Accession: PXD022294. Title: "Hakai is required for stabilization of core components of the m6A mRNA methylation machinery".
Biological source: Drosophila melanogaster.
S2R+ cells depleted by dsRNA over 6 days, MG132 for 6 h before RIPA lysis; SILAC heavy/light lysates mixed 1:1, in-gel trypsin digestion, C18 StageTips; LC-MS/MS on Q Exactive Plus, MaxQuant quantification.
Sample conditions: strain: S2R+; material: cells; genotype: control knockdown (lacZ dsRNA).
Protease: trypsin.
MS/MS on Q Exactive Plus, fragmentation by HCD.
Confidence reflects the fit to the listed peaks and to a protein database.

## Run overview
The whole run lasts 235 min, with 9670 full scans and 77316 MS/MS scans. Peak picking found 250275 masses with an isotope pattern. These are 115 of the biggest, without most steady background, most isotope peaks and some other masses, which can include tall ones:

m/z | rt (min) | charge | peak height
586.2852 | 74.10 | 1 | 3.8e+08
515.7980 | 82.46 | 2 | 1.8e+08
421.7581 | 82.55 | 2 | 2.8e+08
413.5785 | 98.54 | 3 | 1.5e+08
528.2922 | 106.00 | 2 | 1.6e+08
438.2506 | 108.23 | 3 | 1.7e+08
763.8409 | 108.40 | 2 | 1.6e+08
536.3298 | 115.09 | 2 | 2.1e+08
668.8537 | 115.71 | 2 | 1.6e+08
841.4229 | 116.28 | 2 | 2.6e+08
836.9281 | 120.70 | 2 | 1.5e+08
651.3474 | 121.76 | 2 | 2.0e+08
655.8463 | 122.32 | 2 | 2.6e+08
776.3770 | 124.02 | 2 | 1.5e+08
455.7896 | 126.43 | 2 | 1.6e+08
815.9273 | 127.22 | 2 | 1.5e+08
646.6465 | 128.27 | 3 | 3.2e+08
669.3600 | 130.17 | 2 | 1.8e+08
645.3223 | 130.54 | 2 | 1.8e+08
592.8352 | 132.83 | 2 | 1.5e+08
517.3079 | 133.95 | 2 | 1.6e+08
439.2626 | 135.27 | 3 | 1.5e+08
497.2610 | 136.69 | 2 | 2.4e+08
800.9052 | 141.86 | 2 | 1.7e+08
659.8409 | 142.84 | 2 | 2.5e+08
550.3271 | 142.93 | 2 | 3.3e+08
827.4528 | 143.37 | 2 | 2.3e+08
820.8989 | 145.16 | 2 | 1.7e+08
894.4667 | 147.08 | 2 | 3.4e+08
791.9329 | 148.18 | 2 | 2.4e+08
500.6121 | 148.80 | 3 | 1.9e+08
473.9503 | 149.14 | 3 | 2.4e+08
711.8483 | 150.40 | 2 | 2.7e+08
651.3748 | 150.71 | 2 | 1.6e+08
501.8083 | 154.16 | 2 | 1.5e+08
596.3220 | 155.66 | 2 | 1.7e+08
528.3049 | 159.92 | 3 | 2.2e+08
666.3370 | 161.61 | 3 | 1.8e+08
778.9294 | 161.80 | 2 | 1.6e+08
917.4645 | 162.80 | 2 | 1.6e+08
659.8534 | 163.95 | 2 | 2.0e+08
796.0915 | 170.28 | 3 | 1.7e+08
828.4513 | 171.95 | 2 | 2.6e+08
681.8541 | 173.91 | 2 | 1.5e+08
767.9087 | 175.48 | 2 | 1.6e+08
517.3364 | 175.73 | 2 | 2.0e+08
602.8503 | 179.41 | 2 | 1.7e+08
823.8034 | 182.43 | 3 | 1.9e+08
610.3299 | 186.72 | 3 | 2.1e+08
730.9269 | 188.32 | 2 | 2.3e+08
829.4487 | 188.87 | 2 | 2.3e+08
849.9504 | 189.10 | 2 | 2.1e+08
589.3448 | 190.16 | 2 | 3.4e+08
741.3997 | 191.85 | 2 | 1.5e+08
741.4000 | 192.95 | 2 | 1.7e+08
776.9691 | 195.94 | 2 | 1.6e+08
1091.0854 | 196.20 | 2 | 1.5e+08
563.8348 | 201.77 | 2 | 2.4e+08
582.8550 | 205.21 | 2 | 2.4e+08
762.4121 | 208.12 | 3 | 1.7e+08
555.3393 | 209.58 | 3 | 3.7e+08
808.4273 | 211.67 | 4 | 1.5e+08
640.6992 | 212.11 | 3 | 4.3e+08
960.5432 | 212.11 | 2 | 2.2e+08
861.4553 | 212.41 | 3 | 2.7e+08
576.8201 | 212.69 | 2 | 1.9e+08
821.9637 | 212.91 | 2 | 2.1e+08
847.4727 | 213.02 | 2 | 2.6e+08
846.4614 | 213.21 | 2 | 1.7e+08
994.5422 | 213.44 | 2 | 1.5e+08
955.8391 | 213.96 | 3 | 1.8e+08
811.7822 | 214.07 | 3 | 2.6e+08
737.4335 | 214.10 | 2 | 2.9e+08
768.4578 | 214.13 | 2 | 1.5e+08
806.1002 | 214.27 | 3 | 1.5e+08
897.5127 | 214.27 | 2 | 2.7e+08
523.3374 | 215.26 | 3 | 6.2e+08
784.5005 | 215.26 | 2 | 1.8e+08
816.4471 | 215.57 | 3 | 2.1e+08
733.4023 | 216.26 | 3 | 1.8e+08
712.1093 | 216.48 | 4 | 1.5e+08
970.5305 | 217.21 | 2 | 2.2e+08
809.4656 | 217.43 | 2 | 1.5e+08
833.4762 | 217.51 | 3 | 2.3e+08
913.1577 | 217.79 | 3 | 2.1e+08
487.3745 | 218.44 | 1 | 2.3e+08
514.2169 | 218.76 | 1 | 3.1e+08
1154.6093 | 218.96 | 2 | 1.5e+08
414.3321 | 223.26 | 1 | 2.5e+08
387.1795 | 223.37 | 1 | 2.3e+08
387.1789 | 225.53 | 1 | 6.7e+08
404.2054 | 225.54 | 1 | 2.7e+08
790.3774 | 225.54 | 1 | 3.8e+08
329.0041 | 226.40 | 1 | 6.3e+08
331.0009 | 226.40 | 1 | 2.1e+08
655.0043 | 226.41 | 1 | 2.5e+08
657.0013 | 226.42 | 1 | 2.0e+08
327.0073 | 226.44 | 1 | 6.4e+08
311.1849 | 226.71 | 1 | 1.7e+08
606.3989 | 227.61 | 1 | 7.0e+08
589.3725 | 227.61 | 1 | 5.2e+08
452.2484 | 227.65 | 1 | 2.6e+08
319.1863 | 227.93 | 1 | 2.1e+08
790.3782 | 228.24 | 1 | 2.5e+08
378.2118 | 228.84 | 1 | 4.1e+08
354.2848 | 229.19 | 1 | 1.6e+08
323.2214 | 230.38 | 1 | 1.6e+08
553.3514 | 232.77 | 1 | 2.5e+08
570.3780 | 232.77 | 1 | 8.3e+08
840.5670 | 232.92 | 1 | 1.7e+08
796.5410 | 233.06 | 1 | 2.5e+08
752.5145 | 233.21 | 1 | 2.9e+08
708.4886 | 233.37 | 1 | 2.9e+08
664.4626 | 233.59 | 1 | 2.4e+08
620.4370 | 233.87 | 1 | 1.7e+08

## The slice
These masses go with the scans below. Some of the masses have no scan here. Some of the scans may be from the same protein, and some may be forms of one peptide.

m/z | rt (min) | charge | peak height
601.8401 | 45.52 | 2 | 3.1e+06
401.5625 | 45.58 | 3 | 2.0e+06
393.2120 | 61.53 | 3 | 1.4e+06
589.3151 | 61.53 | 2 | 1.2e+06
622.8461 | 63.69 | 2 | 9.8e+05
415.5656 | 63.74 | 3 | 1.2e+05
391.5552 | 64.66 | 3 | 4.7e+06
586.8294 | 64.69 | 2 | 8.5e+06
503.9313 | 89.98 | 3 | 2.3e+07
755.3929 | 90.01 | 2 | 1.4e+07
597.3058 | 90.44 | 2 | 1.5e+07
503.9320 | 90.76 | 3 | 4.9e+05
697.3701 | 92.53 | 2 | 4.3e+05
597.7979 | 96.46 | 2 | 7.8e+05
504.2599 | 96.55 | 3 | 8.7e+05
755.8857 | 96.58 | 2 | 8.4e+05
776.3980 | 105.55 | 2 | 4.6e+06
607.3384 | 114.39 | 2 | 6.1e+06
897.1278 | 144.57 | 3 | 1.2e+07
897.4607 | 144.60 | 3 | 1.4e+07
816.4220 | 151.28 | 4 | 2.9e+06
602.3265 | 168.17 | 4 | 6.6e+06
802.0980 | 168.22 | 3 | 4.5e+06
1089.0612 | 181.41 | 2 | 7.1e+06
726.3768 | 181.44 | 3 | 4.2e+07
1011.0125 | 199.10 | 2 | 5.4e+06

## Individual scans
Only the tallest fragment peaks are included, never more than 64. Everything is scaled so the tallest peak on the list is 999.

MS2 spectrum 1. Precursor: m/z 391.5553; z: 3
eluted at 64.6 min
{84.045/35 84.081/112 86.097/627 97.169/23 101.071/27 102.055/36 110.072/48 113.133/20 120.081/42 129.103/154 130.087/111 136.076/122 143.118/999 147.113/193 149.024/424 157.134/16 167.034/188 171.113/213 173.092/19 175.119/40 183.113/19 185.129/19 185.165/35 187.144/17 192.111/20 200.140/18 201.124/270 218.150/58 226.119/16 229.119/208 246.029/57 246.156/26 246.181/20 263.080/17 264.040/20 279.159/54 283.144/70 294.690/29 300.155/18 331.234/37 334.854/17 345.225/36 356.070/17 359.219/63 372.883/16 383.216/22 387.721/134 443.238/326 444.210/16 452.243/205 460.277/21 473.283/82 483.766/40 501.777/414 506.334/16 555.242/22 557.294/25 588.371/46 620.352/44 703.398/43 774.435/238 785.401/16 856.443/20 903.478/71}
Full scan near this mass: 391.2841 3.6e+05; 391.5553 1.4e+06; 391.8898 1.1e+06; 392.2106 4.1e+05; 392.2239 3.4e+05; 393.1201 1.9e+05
Interpreted peaks: Imm-E-H2O = 84.045 | Imm-K-NH3 = 84.081 | Imm-L/I = 86.097 | Imm-E = 102.055 | y1-H2O = 129.103 | y1-NH3 = 130.087 | a2 = 143.118 | y1 = 147.113 | internal-IA-CO = 157.134 | b2 = 171.113 | internal-IA = 185.129 | y2-H2O = 200.140 | y2-NH3 = 201.124 | y2 = 218.150 | internal-VE = 229.119 | y5++ = 294.690 | internal-VEA = 300.155 | y3 = 331.234 | y9+++ = 334.854 | y7++ = 387.721 | y8-H2O++ = 443.238 | internal-EADK = 444.210 | y8++ = 452.243 | y4 = 460.277 | y9++ = 501.777 | y5 = 588.371 | y6 = 703.398 | y7 = 774.435 | y8 = 903.478
Match: GLVEADKEIAK 99%

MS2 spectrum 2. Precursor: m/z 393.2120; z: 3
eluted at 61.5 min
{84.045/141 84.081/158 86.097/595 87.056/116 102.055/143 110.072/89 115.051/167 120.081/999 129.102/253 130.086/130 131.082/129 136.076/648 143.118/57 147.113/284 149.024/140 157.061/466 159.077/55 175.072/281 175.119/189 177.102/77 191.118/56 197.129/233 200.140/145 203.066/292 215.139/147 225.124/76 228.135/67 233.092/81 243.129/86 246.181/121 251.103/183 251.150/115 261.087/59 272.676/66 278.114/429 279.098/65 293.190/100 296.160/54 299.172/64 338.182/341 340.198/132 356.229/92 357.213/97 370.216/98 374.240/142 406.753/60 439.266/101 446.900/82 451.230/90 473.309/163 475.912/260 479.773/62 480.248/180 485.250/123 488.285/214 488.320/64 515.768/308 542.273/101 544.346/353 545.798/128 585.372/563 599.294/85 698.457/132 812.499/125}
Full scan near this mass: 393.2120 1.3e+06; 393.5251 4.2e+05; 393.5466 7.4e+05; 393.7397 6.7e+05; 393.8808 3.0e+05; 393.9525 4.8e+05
Interpreted peaks: Imm-K-NH3 = 84.081 | Imm-L/I = 86.097 | Imm-N = 87.056 | y1-H2O = 129.102 | y1-NH3 = 130.086 | Imm-Y = 136.076 | y1 = 147.113 | a2 = 175.072 | b2 = 203.066 | y2 = 246.181 | y5++ = 293.190 | internal-PNK = 340.198 | y7++ = 406.753 | internal-PNKV = 439.266 | y8-NH3++ = 479.773 | y8++ = 488.285 | y4 = 488.320 | y9++ = 545.798 | y5 = 585.372 | y6 = 698.457 | y7 = 812.499
Match: SDYNLPNKVK 99%
Probable co-eluting peptide: IHAEEGGFYR (3+, m/z 393.52): y1 = 175.119 | b2 = 251.150 | y2 = 338.182 | b4 = 451.230 | y3 = 485.250 | y4 = 542.273 | y5 = 599.294

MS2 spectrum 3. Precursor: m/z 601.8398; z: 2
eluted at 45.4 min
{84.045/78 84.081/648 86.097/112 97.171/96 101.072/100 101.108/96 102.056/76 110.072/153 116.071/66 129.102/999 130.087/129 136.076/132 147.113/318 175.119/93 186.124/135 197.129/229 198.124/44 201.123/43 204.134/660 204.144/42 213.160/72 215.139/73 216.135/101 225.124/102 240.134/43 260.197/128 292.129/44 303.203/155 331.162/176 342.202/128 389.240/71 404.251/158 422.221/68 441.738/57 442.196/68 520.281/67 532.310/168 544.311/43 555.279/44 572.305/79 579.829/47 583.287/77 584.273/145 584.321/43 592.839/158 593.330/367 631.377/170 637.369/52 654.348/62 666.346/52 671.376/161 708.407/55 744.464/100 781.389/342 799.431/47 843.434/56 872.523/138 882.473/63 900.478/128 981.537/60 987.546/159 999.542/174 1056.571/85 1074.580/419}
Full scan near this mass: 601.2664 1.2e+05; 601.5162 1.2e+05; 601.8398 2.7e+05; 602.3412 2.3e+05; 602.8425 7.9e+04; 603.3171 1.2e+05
Interpreted peaks: Imm-Q-NH3 = 84.045 | Imm-K-NH3 = 84.081 | Imm-L/I = 86.097 | Imm-Q = 101.072 | a1 = 101.108 | y1-H2O = 129.102 | y1-NH3 = 130.087 | y1 = 147.113 | y2-H2O = 186.124 | b2-H2O = 198.124 | internal-TV = 201.123 | y2 = 204.134 | internal-LV = 213.160 | b2 = 216.135 | y3 = 303.203 | b3 = 331.162 | y4 = 404.251 | b8-H2O++ = 441.738 | b4-NH3 = 442.196 | y5 = 532.310 | a5 = 544.311 | b5-NH3 = 555.279 | b5 = 572.305 | p-H2O++ = 592.839 | p-NH3++ = 593.330 | y6 = 631.377 | b6-NH3 = 654.348 | b6 = 671.376 | y7 = 744.464 | b7 = 799.431 | y8 = 872.523 | b8-H2O = 882.473 | b8 = 900.478 | b9-H2O = 981.537 | y9 = 987.546 | b9 = 999.542 | b10 = 1056.571 | y10 = 1074.580
Match: KSDQLVQTVGK 99%

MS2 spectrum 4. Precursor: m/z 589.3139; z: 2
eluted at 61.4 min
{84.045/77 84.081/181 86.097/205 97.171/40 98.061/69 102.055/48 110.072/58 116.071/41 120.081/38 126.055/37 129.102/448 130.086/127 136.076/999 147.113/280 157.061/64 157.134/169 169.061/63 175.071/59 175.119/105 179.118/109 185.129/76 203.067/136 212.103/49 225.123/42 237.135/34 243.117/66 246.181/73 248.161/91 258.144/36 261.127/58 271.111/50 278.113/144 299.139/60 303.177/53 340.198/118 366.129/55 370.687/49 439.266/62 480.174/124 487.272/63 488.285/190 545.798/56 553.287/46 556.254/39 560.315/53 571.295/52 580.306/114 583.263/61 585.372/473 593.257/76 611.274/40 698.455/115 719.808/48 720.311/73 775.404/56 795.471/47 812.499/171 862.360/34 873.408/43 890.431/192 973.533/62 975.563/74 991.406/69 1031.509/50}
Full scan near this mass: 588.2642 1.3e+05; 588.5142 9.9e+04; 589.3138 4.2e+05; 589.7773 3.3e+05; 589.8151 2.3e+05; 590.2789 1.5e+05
Same neutral mass as scan 2, in a different charge state and at about the same time. Shared peaks include scan 2's b2, y1, y2, y5, y6, y7, y8++ and y9++.
Interpreted peaks: Imm-K-NH3 = 84.081 | Imm-L/I = 86.097 | y1-H2O = 129.102 | y1-NH3 = 130.086 | Imm-Y = 136.076 | y1 = 147.113 | a2 = 175.071 | b2 = 203.067 | internal-PN = 212.103 | y2 = 246.181 | internal-YN = 278.113 | internal-PNK = 340.198 | b3 = 366.129 | internal-PNKV = 439.266 | b4 = 480.174 | y8++ = 488.285 | y9++ = 545.798 | p-H2O++ = 580.306 | y5 = 585.372 | b5 = 593.257 | y6 = 698.455 | y7-NH3 = 795.471 | y7 = 812.499 | y8 = 975.563 | b9 = 1031.509
Match: SDYNLPNKVK 99%

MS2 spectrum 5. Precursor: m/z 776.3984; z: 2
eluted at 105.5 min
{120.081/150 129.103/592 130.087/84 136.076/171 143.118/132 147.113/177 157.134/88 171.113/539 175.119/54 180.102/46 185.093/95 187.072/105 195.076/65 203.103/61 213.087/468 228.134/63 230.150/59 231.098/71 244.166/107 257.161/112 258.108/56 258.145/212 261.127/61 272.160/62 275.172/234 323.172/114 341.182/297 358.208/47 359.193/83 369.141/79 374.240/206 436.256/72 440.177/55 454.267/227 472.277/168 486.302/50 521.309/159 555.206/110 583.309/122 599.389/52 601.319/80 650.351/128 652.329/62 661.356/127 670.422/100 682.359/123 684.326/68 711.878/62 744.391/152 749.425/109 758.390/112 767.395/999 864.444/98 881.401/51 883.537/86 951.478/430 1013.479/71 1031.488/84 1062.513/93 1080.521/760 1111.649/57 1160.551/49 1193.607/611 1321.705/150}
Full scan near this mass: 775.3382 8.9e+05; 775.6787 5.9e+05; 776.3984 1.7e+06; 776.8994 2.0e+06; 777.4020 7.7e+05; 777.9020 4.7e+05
Interpreted peaks: Imm-F = 120.081 | y1-H2O = 129.103 | y1-NH3 = 130.087 | y1 = 147.113 | a2 = 203.103 | b2-H2O = 213.087 | internal-VQ = 228.134 | internal-TK = 230.150 | b2 = 231.098 | y2-H2O = 257.161 | y2-NH3 = 258.145 | y2 = 275.172 | b3-H2O = 341.182 | b3 = 359.193 | y3 = 374.240 | b4-H2O = 454.267 | b4 = 472.277 | y4 = 521.309 | b5-H2O = 583.309 | b5 = 601.319 | y5 = 650.351 | y11++ = 661.356 | y12++ = 711.878 | y6 = 749.425 | p-H2O++ = 767.395 | y7 = 864.444 | y8 = 951.478 | b9-H2O = 1013.479 | b9 = 1031.488 | y9-H2O = 1062.513 | y9 = 1080.521 | b10-H2O = 1160.551 | y10 = 1193.607 | y11 = 1321.705
Match: [+42.0106]-STKIESDVEFVQK 90%

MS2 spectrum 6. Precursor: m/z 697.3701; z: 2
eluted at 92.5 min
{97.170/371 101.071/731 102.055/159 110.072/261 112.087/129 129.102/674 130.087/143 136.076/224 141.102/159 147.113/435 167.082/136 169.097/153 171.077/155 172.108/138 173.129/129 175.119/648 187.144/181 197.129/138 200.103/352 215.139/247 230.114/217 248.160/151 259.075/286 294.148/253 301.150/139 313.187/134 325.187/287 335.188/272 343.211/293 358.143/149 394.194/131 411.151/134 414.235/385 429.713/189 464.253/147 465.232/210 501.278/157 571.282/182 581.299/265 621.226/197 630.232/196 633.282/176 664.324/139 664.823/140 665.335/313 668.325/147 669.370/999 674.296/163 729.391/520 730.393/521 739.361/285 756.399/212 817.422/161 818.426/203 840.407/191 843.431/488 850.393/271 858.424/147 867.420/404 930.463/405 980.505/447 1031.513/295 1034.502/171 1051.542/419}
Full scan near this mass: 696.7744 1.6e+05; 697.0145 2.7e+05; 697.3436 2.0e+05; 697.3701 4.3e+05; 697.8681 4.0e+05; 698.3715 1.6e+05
Interpreted peaks: Imm-Q = 101.071 | y1-H2O = 129.102 | y1-NH3 = 130.087 | Imm-Y = 136.076 | y1 = 147.113 | a2 = 187.144 | b2-H2O = 197.129 | b2 = 215.139 | y2 = 248.160 | internal-TQA = 301.150 | internal-QAI = 313.187 | b3-H2O = 325.187 | b4 = 414.235 | y4-H2O = 464.253 | y4-NH3 = 465.232 | y11-H2O++ = 581.299 | y6 = 668.325 | y7 = 739.361 | y8-NH3 = 850.393 | y8 = 867.420 | y9 = 980.505 | y10 = 1051.542
Match: LTQAIQAADYATK 99%

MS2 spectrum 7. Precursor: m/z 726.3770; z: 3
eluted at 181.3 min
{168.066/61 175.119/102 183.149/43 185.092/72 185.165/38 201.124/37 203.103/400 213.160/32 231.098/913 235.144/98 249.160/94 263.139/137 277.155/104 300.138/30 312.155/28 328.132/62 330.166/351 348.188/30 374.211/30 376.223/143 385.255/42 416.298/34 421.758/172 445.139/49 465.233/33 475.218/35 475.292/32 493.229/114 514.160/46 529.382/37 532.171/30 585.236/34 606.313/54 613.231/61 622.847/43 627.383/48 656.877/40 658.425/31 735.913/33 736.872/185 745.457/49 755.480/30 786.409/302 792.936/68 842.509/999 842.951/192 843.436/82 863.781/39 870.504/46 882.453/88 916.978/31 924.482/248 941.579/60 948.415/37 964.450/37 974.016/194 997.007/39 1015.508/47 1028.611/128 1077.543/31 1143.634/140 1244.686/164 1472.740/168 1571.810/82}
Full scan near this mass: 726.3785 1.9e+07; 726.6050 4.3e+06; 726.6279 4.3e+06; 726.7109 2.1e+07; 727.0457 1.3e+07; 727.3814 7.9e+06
Interpreted peaks: y1 = 175.119 | internal-PS = 185.092 | internal-IV-CO = 185.165 | a2 = 203.103 | internal-IV = 213.160 | b2 = 231.098 | internal-VY-CO = 235.144 | internal-YI-CO = 249.160 | internal-VY = 263.139 | internal-YI = 277.155 | internal-VC[+125.0477]-CO = 300.138 | b3-H2O = 312.155 | internal-VC[+125.0477] = 328.132 | b3 = 330.166 | internal-VYI = 376.223 | y3 = 416.298 | y7++ = 421.758 | internal-C[+125.0477]TD = 445.139 | a4 = 465.233 | b4-H2O = 475.218 | internal-VYIV = 475.292 | b4 = 493.229 | y4 = 529.382 | internal-C[+125.0477]TDS = 532.171 | b5 = 606.313 | y11++ = 622.847 | y5 = 658.425 | y12++ = 736.872 | y6 = 745.457 | y13++ = 786.409 | y7 = 842.509 | y14++ = 842.951 | y15++ = 924.482 | y8 = 941.579 | y16++ = 974.016 | y9 = 1028.611 | y10 = 1143.634 | y11 = 1244.686 | y12 = 1472.740 | y13 = 1571.810
Match: TEVYIVC[+125.0477]TDSVPSEILKR 99%

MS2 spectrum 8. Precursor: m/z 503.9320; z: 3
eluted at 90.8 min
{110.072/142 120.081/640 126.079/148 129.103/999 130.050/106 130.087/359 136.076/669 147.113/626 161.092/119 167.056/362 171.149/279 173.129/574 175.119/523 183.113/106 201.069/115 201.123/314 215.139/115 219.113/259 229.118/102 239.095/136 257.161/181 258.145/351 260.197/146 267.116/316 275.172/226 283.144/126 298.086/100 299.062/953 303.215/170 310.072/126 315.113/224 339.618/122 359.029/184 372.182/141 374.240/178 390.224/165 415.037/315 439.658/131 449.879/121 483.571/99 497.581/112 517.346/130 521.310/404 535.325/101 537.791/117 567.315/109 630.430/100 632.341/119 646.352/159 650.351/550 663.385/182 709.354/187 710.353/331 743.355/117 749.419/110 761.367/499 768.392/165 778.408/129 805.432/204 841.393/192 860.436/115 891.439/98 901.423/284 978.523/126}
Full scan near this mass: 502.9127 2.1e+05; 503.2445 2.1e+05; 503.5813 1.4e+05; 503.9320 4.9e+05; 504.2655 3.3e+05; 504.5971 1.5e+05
Relative to scan 5, this peptide measures about 42.01 Da lighter. Shared peaks include that scan's y1, y2, y3, y4, y5 and y6.
Interpreted peaks: Imm-F = 120.081 | y1-H2O = 129.103 | y1-NH3 = 130.087 | y1 = 147.113 | a2 = 161.092 | y2-H2O = 257.161 | y2-NH3 = 258.145 | y2 = 275.172 | b7-H2O++ = 372.182 | y3 = 374.240 | y4 = 521.310 | y5-H2O = 632.341 | y5 = 650.351 | b7-H2O = 743.355 | y6 = 749.419 | b7 = 761.367 | b8 = 860.436
Match: STKIESDVEFVQK 99%

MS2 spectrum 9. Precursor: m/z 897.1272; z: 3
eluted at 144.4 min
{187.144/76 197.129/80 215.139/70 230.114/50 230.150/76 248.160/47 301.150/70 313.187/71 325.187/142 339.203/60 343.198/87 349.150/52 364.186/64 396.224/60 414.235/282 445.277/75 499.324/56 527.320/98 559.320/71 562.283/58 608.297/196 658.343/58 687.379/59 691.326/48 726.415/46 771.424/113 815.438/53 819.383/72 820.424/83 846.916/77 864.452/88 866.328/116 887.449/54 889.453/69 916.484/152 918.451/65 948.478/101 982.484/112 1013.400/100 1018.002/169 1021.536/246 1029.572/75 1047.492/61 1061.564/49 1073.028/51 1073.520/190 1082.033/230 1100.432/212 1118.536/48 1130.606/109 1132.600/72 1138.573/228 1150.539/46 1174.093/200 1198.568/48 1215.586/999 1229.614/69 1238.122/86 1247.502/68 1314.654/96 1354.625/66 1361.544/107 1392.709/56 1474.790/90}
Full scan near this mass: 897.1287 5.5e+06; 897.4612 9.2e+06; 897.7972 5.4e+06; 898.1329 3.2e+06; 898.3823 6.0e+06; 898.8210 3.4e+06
Compared with scan 6, the neutral mass is about 1295.63 Da heavier. Recurring here: scan 6's b2, b4 and y2.
Interpreted peaks: a2 = 187.144 | b2-H2O = 197.129 | b2 = 215.139 | internal-TQ = 230.114 | y2-H2O = 230.150 | y2 = 248.160 | internal-TQA = 301.150 | internal-QAI = 313.187 | b3-H2O = 325.187 | b3 = 343.198 | b4-H2O = 396.224 | b4 = 414.235 | a5 = 499.324 | b5 = 527.320 | y5 = 562.283 | y11++ = 608.297 | y6 = 691.326 | b7 = 726.415 | y7 = 819.383 | y16++ = 889.453 | y8 = 918.451 | y18++ = 982.484 | y19++ = 1018.002 | y9 = 1047.492 | y20-H2O++ = 1073.028 | y20-NH3++ = 1073.520 | y20++ = 1082.033 | y10 = 1118.536 | y21++ = 1138.573 | y22++ = 1174.093 | y11-NH3 = 1198.568 | y11 = 1215.586 | b12-H2O = 1229.614 | y23++ = 1238.122 | y12 = 1314.654 | b14 = 1474.790
Match: LTQAIQAADYATKVPAEVQEANETK 99%

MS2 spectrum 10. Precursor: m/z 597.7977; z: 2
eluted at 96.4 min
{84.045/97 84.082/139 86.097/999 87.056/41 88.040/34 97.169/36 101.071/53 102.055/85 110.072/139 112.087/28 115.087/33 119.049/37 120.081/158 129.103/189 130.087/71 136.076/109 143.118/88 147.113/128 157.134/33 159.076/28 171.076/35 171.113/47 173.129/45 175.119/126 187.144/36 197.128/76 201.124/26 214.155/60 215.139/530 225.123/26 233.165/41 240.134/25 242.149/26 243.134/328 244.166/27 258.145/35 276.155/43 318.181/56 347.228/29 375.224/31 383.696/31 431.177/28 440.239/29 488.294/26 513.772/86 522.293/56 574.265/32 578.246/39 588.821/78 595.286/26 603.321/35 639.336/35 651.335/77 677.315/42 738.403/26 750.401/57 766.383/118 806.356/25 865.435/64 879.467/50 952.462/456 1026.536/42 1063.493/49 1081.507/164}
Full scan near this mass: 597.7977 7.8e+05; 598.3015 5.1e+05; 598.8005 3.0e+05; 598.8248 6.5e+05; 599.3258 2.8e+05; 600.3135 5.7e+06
Interpreted peaks: Imm-E-H2O = 84.045 | Imm-K-NH3 = 84.082 | Imm-L/I = 86.097 | Imm-D = 88.040 | Imm-E = 102.055 | Imm-F = 120.081 | y1-H2O = 129.103 | y1-NH3 = 130.087 | y1 = 147.113 | a2 = 215.139 | b2-H2O = 225.123 | b2 = 243.134 | y2-H2O = 258.145 | y2 = 276.155 | y3 = 375.224 | internal-ESDV = 431.177 | y4 = 522.293 | y5 = 651.335 | y6 = 750.401 | y7 = 865.435 | y8 = 952.462 | y9-H2O = 1063.493 | y9 = 1081.507
Match: IESDVEFVQ[+0.9840]K 99%

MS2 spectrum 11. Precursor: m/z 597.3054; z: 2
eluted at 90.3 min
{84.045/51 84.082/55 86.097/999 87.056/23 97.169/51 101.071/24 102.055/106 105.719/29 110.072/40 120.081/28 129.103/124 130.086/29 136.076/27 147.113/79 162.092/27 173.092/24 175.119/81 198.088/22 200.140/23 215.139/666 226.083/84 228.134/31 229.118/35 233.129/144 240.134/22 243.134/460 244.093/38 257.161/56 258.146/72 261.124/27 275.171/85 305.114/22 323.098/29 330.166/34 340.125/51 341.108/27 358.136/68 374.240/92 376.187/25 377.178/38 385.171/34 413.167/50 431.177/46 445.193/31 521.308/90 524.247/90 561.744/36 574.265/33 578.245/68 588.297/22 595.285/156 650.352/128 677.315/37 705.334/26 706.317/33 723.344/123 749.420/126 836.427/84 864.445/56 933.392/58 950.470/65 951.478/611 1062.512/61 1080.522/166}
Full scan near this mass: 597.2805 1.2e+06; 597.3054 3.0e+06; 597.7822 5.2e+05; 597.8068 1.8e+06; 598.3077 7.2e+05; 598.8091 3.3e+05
Against scan 10, this peptide measures about 0.98 Da lighter. Shared peaks include scan 10's b2 and y1. Shifted by that mass: that scan's y2 to 275.171, y3 to 374.240, y4 to 521.308, y5 to 650.352, y6 to 749.420.
Interpreted peaks: Imm-E-H2O = 84.045 | Imm-K-NH3 = 84.082 | Imm-L/I = 86.097 | Imm-Q = 101.071 | Imm-E = 102.055 | Imm-F = 120.081 | y1-H2O = 129.103 | y1-NH3 = 130.086 | y1 = 147.113 | internal-VQ-CO = 200.140 | a2 = 215.139 | internal-VQ = 228.134 | internal-VE = 229.118 | b2 = 243.134 | y2-H2O = 257.161 | y2-NH3 = 258.146 | y2 = 275.171 | b3 = 330.166 | y3 = 374.240 | internal-VEF = 376.187 | internal-ESDV = 431.177 | b4 = 445.193 | y4 = 521.308 | p-H2O++ = 588.297 | y5 = 650.352 | y6 = 749.420 | y7 = 864.445 | y8 = 951.478 | y9-H2O = 1062.512 | y9 = 1080.522
Match: IESDVEFVQK 99%

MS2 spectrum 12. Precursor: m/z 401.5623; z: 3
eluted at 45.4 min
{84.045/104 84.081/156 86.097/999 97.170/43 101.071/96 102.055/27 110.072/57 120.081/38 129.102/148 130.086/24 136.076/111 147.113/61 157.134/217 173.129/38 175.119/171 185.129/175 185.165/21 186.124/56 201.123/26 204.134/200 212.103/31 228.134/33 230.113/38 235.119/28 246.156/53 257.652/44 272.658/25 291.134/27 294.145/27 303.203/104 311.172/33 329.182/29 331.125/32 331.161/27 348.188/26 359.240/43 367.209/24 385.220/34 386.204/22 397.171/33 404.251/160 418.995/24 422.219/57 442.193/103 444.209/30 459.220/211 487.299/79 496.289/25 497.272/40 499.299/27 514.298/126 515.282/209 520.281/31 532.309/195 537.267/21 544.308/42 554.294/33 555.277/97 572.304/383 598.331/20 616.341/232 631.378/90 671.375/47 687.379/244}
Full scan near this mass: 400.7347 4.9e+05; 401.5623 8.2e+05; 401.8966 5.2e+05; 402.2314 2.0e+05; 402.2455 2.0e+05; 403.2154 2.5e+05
The same neutral mass as scan 3, at another charge and at about the same time. The peaks in common include that scan's b5, b6, y1, y2, y3, y4, y5 and y6.
Interpreted peaks: Imm-Q-NH3 = 84.045 | Imm-K-NH3 = 84.081 | Imm-L/I = 86.097 | Imm-Q = 101.071 | y1-H2O = 129.102 | y1-NH3 = 130.086 | y1 = 147.113 | internal-TV-CO = 173.129 | y2-H2O = 186.124 | internal-TV = 201.123 | y2 = 204.134 | internal-VQ = 228.134 | b4++ = 230.113 | y5-H2O++ = 257.652 | y3 = 303.203 | internal-VQT-H2O = 311.172 | internal-VQT = 329.182 | internal-SDQ = 331.125 | b3 = 331.161 | internal-QTVG = 386.204 | y4 = 404.251 | b4-NH3 = 442.193 | internal-SDQL = 444.209 | b4 = 459.220 | y5-H2O = 514.298 | y5-NH3 = 515.282 | y5 = 532.309 | a5 = 544.308 | b5-H2O = 554.294 | b5-NH3 = 555.277 | b5 = 572.304 | y6 = 631.378 | b6 = 671.375
Match: KSDQLVQTVGK 99%
Probable co-eluting peptide: IAEQLAR (2+, m/z 400.73): y1 = 175.119 | b2 = 185.129 | y2 = 246.156 | y3 = 359.240 | y4 = 487.299 | y5 = 616.341 | y6 = 687.379

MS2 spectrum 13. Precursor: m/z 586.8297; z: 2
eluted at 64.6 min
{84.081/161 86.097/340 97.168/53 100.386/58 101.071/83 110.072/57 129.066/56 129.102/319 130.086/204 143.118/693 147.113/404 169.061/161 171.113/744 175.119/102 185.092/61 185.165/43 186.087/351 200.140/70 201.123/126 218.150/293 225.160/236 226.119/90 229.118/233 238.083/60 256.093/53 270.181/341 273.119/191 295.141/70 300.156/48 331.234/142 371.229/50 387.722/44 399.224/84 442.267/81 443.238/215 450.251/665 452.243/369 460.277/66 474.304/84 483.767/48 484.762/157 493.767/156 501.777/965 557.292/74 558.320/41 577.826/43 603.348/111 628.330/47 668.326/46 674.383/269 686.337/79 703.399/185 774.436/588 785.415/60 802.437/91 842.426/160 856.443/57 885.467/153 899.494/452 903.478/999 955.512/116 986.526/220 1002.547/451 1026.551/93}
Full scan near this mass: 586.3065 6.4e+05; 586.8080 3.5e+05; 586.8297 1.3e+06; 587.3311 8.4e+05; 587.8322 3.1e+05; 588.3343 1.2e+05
Same neutral mass as scan 1, at another charge and at about the same time. Shared peaks include that scan's y3, y4, y6, y7, y7++, y8, y8++ and y9++.
Interpreted peaks: Imm-K-NH3 = 84.081 | Imm-L/I = 86.097 | y1-H2O = 129.102 | y1-NH3 = 130.086 | a2 = 143.118 | y1 = 147.113 | b2 = 171.113 | y2-H2O = 200.140 | y2-NH3 = 201.123 | y2 = 218.150 | internal-VE = 229.118 | b3 = 270.181 | internal-VEA = 300.156 | y3 = 331.234 | a4 = 371.229 | y7++ = 387.722 | b4 = 399.224 | y4-H2O = 442.267 | y8-H2O++ = 443.238 | y8++ = 452.243 | y4 = 460.277 | y9++ = 501.777 | y10++ = 558.320 | p-H2O++ = 577.826 | y6 = 703.399 | y7 = 774.436 | b8 = 842.426 | y8-H2O = 885.467 | y8 = 903.478 | b9 = 955.512 | y9 = 1002.547 | b10 = 1026.551
Match: GLVEADKEIAK 99%
Probable co-eluting peptide: GQSPQAESLVR (2+, m/z 586.31): y1 = 175.119 | b2 = 186.087 | b3 = 273.119 | y4 = 474.304 | y5 = 603.348 | y6 = 674.383 | y7 = 802.437 | y8 = 899.494 | y9 = 986.526

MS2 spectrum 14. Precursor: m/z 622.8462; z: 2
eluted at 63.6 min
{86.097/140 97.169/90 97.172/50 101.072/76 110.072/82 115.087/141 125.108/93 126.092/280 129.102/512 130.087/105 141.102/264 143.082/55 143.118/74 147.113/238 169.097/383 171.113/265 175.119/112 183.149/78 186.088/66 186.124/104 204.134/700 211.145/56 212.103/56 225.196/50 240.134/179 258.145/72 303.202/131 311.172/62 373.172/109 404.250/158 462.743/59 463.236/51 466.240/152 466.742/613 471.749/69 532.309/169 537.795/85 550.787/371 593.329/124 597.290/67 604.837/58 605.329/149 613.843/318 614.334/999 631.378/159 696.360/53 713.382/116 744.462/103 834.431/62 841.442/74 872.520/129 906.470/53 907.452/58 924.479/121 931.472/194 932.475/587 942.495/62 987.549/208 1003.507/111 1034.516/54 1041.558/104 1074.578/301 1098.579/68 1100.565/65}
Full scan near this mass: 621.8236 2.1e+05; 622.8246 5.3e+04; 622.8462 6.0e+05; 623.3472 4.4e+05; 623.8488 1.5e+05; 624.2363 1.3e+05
Compared with scan 12, this peptide measures about 42.01 Da heavier. The peaks in common include that scan's y1, y2, y3, y4, y5 and y6. Moved by the same mass: that scan's b3 to 373.172, b6 to 713.382.
Interpreted peaks: Imm-L/I = 86.097 | Imm-Q = 101.072 | y1-H2O = 129.102 | y1-NH3 = 130.087 | a1 = 143.118 | y1 = 147.113 | b1 = 171.113 | y2-H2O = 186.124 | y2 = 204.134 | b2-H2O = 240.134 | b2 = 258.145 | y3 = 303.202 | b3 = 373.172 | y4 = 404.250 | b8-H2O++ = 462.743 | b8-NH3++ = 463.236 | b8++ = 471.749 | y5 = 532.309 | y10++ = 537.795 | b5-NH3 = 597.290 | p-H2O++ = 613.843 | p-NH3++ = 614.334 | y6 = 631.378 | b6-NH3 = 696.360 | b6 = 713.382 | y7 = 744.462 | b7 = 841.442 | y8 = 872.520 | b8-H2O = 924.479 | b8 = 942.495 | y9 = 987.549 | b9 = 1041.558 | y10 = 1074.578 | b10 = 1098.579
Match: [+42.0106]-KSDQLVQTVGK 90%

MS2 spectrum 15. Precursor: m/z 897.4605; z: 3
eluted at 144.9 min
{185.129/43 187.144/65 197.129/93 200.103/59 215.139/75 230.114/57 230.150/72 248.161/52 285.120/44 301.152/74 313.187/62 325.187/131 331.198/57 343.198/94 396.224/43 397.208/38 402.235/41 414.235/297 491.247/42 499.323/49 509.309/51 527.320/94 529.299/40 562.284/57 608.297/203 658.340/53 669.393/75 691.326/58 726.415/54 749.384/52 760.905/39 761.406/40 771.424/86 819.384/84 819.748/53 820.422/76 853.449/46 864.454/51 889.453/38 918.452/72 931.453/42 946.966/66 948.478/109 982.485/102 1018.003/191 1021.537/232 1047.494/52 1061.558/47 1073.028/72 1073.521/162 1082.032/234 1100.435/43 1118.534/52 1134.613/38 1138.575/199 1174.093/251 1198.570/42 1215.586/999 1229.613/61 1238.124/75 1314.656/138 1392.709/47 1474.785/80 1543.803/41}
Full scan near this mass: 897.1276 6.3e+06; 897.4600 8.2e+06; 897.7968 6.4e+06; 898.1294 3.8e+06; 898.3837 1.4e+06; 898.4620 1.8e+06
Interpreted peaks: internal-AI = 185.129 | a2 = 187.144 | b2-H2O = 197.129 | internal-QA = 200.103 | b2 = 215.139 | internal-TQ = 230.114 | y2-H2O = 230.150 | y2 = 248.161 | internal-TQA = 301.152 | internal-QAI = 313.187 | b3-H2O = 325.187 | b3 = 343.198 | b4-H2O = 396.224 | b4-NH3 = 397.208 | b4 = 414.235 | y4 = 491.247 | a5 = 499.323 | b5-H2O = 509.309 | b5 = 527.320 | y5 = 562.284 | y11++ = 608.297 | y6 = 691.326 | b7 = 726.415 | y7 = 819.384 | y16++ = 889.453 | y8 = 918.452 | y17++ = 946.966 | y18++ = 982.485 | y19++ = 1018.003 | y9 = 1047.494 | y20-H2O++ = 1073.028 | y20-NH3++ = 1073.521 | y20++ = 1082.032 | y10 = 1118.534 | y21++ = 1138.575 | y22++ = 1174.093 | y11-NH3 = 1198.570 | y11 = 1215.586 | b12-H2O = 1229.613 | y23++ = 1238.124 | y12 = 1314.656 | b14 = 1474.785 | y14 = 1543.803
Match: LTQAIQAADYATKVPAEVQEANETK via the M+1 peak 99%

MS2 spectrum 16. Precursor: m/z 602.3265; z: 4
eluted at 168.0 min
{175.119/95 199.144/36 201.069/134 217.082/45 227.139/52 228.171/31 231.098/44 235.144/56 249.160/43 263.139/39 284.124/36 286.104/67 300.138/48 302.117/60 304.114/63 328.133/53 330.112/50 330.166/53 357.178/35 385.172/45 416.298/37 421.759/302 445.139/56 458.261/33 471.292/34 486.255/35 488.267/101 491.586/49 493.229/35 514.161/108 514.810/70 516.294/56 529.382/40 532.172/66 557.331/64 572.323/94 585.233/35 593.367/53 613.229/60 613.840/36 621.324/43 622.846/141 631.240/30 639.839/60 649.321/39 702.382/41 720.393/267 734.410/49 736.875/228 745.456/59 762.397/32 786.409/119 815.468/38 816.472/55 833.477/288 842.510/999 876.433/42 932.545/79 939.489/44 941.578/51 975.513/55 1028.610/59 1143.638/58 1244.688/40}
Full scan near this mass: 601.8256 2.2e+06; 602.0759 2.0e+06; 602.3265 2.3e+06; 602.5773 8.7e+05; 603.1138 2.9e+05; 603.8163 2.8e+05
Interpreted peaks: y1 = 175.119 | internal-TD = 217.082 | b2 = 228.171 | internal-TE = 231.098 | internal-VY-CO = 235.144 | y6+++ = 249.160 | internal-VY = 263.139 | internal-TDS-H2O = 286.104 | internal-VC[+125.0477]-CO = 300.138 | internal-C[+125.0477]T-CO = 302.117 | internal-TDS = 304.114 | internal-VC[+125.0477] = 328.133 | internal-C[+125.0477]T = 330.112 | internal-TEV = 330.166 | y3 = 416.298 | y7++ = 421.759 | internal-C[+125.0477]TD = 445.139 | b4 = 458.261 | y8++ = 471.292 | y12+++ = 491.586 | internal-TEVY = 493.229 | y9++ = 514.810 | y4 = 529.382 | internal-C[+125.0477]TDS = 532.172 | b5 = 557.331 | y10++ = 572.323 | y11-H2O++ = 613.840 | y11++ = 622.846 | b6-H2O = 702.382 | b6 = 720.393 | y12++ = 736.875 | y6 = 745.456 | y13++ = 786.409 | b7-H2O = 815.468 | b7-H2O isotope = 816.472 | b7 = 833.477 | y7 = 842.510 | b8 = 932.545 | y8 = 941.578 | y9 = 1028.610 | y10 = 1143.638 | y11 = 1244.688
Match: VKTEVYIVC[+125.0477]TDSVPSEILKR via the M+2 peak 99%

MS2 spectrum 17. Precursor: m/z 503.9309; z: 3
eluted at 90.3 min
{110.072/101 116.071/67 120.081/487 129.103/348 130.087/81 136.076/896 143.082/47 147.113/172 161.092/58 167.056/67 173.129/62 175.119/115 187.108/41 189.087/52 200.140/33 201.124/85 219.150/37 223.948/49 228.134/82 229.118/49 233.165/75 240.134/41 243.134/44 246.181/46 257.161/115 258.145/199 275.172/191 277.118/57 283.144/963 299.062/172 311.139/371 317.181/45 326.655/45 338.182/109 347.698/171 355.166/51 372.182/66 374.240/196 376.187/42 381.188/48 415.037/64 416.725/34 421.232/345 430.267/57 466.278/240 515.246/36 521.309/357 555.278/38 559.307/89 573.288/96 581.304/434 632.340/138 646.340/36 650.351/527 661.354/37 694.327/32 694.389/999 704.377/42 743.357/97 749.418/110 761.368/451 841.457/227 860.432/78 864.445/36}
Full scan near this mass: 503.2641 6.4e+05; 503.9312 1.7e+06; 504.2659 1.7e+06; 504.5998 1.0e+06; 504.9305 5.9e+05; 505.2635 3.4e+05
Same precursor as scan 8 and at about the same time. Shared peaks include that scan's b7, b8, y1, y2, y3, y4, y5 and y6.
Interpreted peaks: Imm-F = 120.081 | y1-H2O = 129.103 | y1-NH3 = 130.087 | y1 = 147.113 | a2 = 161.092 | b2 = 189.087 | y2-H2O = 257.161 | y2-NH3 = 258.145 | y2 = 275.172 | b3 = 317.181 | b7-H2O++ = 372.182 | y3 = 374.240 | internal-VEF = 376.187 | b7++ = 381.188 | b4 = 430.267 | y4 = 521.309 | b5 = 559.307 | y5-H2O = 632.340 | b6 = 646.340 | y5 = 650.351 | y11++ = 661.354 | b7-H2O = 743.357 | y6 = 749.418 | b7 = 761.368 | b8 = 860.432 | y7 = 864.445
Match: STKIESDVEFVQK 99%

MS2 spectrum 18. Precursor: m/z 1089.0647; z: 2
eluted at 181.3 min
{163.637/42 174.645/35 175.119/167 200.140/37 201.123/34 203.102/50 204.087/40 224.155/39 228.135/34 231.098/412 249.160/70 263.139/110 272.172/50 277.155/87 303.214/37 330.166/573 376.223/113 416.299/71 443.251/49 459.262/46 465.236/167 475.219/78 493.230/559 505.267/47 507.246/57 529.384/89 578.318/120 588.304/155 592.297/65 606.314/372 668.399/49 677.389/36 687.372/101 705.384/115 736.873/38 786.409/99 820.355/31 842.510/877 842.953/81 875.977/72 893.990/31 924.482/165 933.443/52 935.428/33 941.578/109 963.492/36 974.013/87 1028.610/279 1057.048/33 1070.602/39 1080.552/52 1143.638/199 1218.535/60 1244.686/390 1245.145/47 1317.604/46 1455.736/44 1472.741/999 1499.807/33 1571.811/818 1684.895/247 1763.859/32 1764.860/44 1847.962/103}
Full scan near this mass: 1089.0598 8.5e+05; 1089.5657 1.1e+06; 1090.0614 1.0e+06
Same neutral mass as scan 7, at another charge and at about the same time. The peaks in common include scan 7's y11, y12, y12++, y13, y13++, y14++, y15++ and y16++.
Interpreted peaks: y1 = 175.119 | a2 = 203.102 | b2 = 231.098 | internal-YI-CO = 249.160 | internal-VY = 263.139 | internal-YI = 277.155 | y2 = 303.214 | b3 = 330.166 | internal-VYI = 376.223 | y3 = 416.299 | internal-SEIL = 443.251 | a4 = 465.236 | b4-H2O = 475.219 | b4 = 493.230 | internal-EVYI = 505.267 | y4 = 529.384 | a5 = 578.318 | b5-H2O = 588.304 | b5 = 606.314 | internal-PSEILK = 668.399 | a6 = 677.389 | b6-H2O = 687.372 | b6 = 705.384 | y12++ = 736.873 | y13++ = 786.409 | y7 = 842.510 | y14++ = 842.953 | y15++ = 924.482 | b7 = 933.443 | y8 = 941.578 | y16++ = 974.013 | y9 = 1028.610 | p-NH3++ = 1080.552 | y10 = 1143.638 | b10-H2O = 1218.535 | y11 = 1244.686 | b11-H2O = 1317.604 | y12 = 1472.741 | y13 = 1571.811 | y14 = 1684.895 | y15 = 1847.962
Match: TEVYIVC[+125.0477]TDSVPSEILKR 99%

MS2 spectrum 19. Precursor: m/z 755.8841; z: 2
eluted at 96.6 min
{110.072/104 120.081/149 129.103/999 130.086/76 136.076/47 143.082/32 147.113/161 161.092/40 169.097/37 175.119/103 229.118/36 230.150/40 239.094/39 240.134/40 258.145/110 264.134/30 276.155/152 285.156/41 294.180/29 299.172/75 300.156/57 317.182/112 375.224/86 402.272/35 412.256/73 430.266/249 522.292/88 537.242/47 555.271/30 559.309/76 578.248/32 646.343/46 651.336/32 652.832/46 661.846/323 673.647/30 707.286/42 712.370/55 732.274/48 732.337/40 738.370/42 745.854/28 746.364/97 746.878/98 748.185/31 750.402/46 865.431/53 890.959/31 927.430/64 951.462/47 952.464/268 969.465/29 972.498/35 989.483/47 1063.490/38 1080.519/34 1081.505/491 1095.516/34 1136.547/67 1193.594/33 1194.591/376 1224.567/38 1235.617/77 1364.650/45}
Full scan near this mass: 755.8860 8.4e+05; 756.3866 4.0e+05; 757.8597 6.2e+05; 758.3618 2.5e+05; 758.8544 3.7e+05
Relative to scan 8, the neutral mass is about 0.98 Da heavier. Recurring here: that scan's y1. Moved by the same mass: that scan's y2 to 276.155, y3 to 375.224, y4 to 522.292, y5 to 651.336, y6 to 750.402.
Interpreted peaks: Imm-F = 120.081 | y1-H2O = 129.103 | y1-NH3 = 130.086 | y1 = 147.113 | a2 = 161.092 | internal-VE = 229.118 | internal-TK = 230.150 | y2-H2O = 258.145 | y2 = 276.155 | b3-H2O = 299.172 | b3-NH3 = 300.156 | b3 = 317.182 | y3 = 375.224 | a4 = 402.272 | b4-H2O = 412.256 | b4 = 430.266 | y4 = 522.292 | b5 = 559.309 | b6 = 646.343 | y5 = 651.336 | y11++ = 661.846 | y12++ = 712.370 | p-H2O++ = 746.878 | y6 = 750.402 | y7 = 865.431 | y8 = 952.464 | b9 = 989.483 | y9-H2O = 1063.490 | y9 = 1081.505 | b10 = 1136.547 | y10 = 1194.591 | b11 = 1235.617 | b12 = 1364.650
Match: STKIESDVEFVQ[+0.9840]K 99%

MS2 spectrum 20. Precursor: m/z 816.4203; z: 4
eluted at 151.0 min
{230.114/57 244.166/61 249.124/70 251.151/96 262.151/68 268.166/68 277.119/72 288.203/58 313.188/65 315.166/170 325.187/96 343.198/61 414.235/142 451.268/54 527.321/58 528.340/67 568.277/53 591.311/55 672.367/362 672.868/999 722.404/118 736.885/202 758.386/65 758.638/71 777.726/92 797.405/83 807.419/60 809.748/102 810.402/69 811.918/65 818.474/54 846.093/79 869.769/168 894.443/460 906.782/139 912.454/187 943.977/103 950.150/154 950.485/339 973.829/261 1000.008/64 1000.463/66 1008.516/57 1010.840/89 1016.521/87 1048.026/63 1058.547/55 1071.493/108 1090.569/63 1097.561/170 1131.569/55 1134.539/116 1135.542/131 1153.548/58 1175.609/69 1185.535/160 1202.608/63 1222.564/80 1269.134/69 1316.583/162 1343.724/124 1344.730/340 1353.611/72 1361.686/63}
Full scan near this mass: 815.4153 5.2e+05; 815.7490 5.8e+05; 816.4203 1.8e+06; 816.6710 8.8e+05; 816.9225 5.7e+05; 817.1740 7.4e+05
Interpreted peaks: y2 = 262.151 | internal-VPA = 268.166 | internal-QAI = 313.188 | b3-H2O = 325.187 | b3 = 343.198 | b4 = 414.235 | b5 = 527.321 | y5 = 591.311 | y14++ = 810.402 | p-NH3++++ = 811.918 | y23+++ = 846.093 | y24+++ = 869.769 | y16++ = 894.443 | y25+++ = 912.454 | y17++ = 943.977 | y26+++ = 950.150 | y26+++ isotope = 950.485 | y27+++ = 973.829 | y28+++ = 1016.521 | y19++ = 1058.547 | y21++ = 1175.609
Match: LTQAIQAADYATKVPAEVQEANETKLSESR via the M+1 peak 90%

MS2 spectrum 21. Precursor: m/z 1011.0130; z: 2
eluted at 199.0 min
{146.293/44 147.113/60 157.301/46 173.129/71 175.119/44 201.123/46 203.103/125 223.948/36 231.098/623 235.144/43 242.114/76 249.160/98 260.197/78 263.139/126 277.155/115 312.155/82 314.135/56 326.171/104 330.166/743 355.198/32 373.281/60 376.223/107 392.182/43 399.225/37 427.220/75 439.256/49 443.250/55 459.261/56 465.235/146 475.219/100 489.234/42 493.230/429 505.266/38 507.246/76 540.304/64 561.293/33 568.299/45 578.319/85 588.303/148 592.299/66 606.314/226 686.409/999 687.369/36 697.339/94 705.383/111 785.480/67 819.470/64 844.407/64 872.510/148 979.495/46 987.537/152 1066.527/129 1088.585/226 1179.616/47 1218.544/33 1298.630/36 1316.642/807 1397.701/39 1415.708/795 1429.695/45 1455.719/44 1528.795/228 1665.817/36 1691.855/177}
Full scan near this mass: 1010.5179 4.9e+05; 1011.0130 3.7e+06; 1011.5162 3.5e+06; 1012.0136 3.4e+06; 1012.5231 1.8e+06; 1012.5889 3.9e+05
Relative to scan 7, the neutral mass is about 156.10 Da lighter. Shared peaks include scan 7's b2, b3, b4 and b5. Shifted by that mass: that scan's y3 to 260.197 (y2 here), y4 to 373.281 (y3 here), y7 to 686.409 (y6 here), y8 to 785.480 (y7 here), y9 to 872.510 (y8 here).
Interpreted peaks: y1 = 147.113 | a2 = 203.103 | b2 = 231.098 | internal-VY-CO = 235.144 | internal-YI-CO = 249.160 | y2 = 260.197 | internal-VY = 263.139 | internal-YI = 277.155 | b3-H2O = 312.155 | internal-PSE = 314.135 | b3 = 330.166 | y3 = 373.281 | internal-VYI = 376.223 | internal-EVY = 392.182 | internal-PSEI = 427.220 | internal-SEIL = 443.250 | a4 = 465.235 | b4-H2O = 475.219 | b4 = 493.230 | internal-EVYI = 505.266 | internal-PSEIL = 540.304 | a5 = 578.319 | b5-H2O = 588.303 | b5 = 606.314 | y6 = 686.409 | b6-H2O = 687.369 | b6 = 705.383 | y7 = 785.480 | y8 = 872.510 | y9 = 987.537 | y10 = 1088.585 | b10-H2O = 1218.544 | y11-H2O = 1298.630 | y11 = 1316.642 | y12-H2O = 1397.701 | y12 = 1415.708 | y13 = 1528.795 | y14 = 1691.855
Match: TEVYIVC[+125.0477]TDSVPSEILK 99%

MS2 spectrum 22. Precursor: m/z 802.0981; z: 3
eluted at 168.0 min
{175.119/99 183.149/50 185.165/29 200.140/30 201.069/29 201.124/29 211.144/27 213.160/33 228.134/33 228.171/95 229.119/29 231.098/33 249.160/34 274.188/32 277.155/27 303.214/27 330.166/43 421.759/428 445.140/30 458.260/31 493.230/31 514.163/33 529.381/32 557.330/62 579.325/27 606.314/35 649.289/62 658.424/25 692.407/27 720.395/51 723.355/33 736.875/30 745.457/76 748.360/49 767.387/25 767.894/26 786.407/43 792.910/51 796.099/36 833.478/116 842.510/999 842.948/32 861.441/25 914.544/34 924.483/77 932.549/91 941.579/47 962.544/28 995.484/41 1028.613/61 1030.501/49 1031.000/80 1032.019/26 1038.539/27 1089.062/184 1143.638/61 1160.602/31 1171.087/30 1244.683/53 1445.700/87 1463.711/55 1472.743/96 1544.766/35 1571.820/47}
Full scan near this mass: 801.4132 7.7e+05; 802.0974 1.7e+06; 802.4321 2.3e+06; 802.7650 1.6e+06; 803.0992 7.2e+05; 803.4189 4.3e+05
Relative to scan 18, the neutral mass is about 227.16 Da heavier. Recurring here: scan 18's y10, y11, y12, y12++, y13, y13++, y14++ and y15++. Shifted by that mass: scan 18's b2 to 458.260 (b4 here), b3 to 557.330 (b5 here), b4 to 720.395 (b6 here), b5 to 833.478 (b7 here), b6 to 932.549 (b8 here).
Interpreted peaks: y1 = 175.119 | internal-IV-CO = 185.165 | y3-NH3++ = 200.140 | internal-EV-CO = 201.124 | b2-NH3 = 211.144 | internal-IV = 213.160 | b2 = 228.171 | internal-EV = 229.119 | internal-TE = 231.098 | internal-YI-CO = 249.160 | internal-YI = 277.155 | y2 = 303.214 | internal-TEV = 330.166 | y7++ = 421.759 | internal-C[+125.0477]TD = 445.140 | b4 = 458.260 | internal-TEVY = 493.230 | y4 = 529.381 | b5 = 557.330 | y5 = 658.424 | b6 = 720.395 | b12-H2O++ = 723.355 | y12++ = 736.875 | y6 = 745.457 | y13++ = 786.407 | p-H2O+++ = 796.099 | b7 = 833.478 | y7 = 842.510 | y14++ = 842.948 | b8-H2O = 914.544 | y15++ = 924.483 | b8 = 932.549 | y8 = 941.579 | y9 = 1028.613 | y17++ = 1038.539 | y18++ = 1089.062 | y10 = 1143.638 | b9 = 1160.602 | y11 = 1244.683 | b12-H2O = 1445.700 | b12 = 1463.711 | y12 = 1472.743 | b13-H2O = 1544.766 | y13 = 1571.820
Match: VKTEVYIVC[+125.0477]TDSVPSEILKR 99%

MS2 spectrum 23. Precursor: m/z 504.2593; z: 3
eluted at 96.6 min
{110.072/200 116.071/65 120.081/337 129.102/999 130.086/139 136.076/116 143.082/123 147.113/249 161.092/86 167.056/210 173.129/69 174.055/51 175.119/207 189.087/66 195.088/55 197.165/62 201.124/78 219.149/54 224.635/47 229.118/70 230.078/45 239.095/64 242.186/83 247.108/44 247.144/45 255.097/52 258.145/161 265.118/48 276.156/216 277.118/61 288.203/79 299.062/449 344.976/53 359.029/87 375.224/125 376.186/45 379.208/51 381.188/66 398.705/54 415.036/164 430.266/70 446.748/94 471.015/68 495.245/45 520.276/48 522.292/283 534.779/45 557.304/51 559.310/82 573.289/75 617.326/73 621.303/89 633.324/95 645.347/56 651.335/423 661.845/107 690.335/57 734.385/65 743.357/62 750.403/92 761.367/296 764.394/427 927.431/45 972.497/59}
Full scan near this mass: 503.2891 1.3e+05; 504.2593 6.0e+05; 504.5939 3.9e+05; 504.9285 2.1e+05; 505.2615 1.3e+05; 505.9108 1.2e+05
The same neutral mass as scan 19, at another charge and at about the same time. Shared peaks include scan 19's b5, y1, y2, y3, y4, y5, y6 and y11++.
Interpreted peaks: Imm-F = 120.081 | y1-H2O = 129.102 | y1-NH3 = 130.086 | y1 = 147.113 | a2 = 161.092 | b2 = 189.087 | y2-H2O = 258.145 | y2 = 276.156 | y3 = 375.224 | internal-VEF = 376.186 | b7++ = 381.188 | b4 = 430.266 | b9++ = 495.245 | y4 = 522.292 | b5 = 559.310 | y5-H2O = 633.324 | y5 = 651.335 | y11++ = 661.845 | b7-H2O = 743.357 | y6 = 750.403 | b7 = 761.367
Match: STKIESDVEFVQ[+0.9840]K 99%

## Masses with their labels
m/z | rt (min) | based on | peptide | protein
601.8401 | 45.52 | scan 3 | KSDQLVQTVGK | ValRS
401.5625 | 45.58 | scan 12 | KSDQLVQTVGK | ValRS
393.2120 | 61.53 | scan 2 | SDYNLPNKVK | ValRS
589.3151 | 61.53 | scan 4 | SDYNLPNKVK | ValRS
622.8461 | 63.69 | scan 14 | [+42.0106]-KSDQLVQTVGK | ValRS
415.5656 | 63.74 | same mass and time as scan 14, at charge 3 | [+42.0106]-KSDQLVQTVGK | ValRS
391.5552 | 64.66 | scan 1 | GLVEADKEIAK | ValRS
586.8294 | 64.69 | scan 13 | GLVEADKEIAK | ValRS
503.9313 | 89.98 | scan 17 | STKIESDVEFVQK | ValRS
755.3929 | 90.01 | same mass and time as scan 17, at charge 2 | STKIESDVEFVQK | ValRS
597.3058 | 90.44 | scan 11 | IESDVEFVQK | ValRS
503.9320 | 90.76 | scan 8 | STKIESDVEFVQK | ValRS
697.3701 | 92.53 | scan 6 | LTQAIQAADYATK | ValRS
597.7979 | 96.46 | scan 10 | IESDVEFVQ[+0.9840]K | ValRS
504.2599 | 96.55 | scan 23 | STKIESDVEFVQ[+0.9840]K | ValRS
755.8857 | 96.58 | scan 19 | STKIESDVEFVQ[+0.9840]K | ValRS
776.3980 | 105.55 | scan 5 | [+42.0106]-STKIESDVEFVQK | ValRS
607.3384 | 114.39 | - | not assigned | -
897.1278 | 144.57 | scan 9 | LTQAIQAADYATKVPAEVQEANETK | ValRS
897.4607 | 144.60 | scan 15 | LTQAIQAADYATKVPAEVQEANETK via the M+1 peak | ValRS
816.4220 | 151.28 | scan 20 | LTQAIQAADYATKVPAEVQEANETKLSESR via the M+1 peak | ValRS
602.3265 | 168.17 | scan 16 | VKTEVYIVC[+125.0477]TDSVPSEILKR via the M+2 peak | ValRS
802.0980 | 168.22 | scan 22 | VKTEVYIVC[+125.0477]TDSVPSEILKR | ValRS
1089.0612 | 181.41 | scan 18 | TEVYIVC[+125.0477]TDSVPSEILKR | ValRS
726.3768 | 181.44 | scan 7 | TEVYIVC[+125.0477]TDSVPSEILKR | ValRS
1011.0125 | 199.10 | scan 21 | TEVYIVC[+125.0477]TDSVPSEILK | ValRS

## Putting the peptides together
- Scans 1, 2, 3, 4, 5, 6, 7, 8, 9, 10, 11, 12, 13, 14, 15, 16, 17, 18, 19, 20, 21, 22 and 23: 11 peptides of Valine--tRNA ligase (ValRS, Q960E6). These scans cover residues 889-901, 911-938, 979-989 and 993-1033 of its 1049 residues.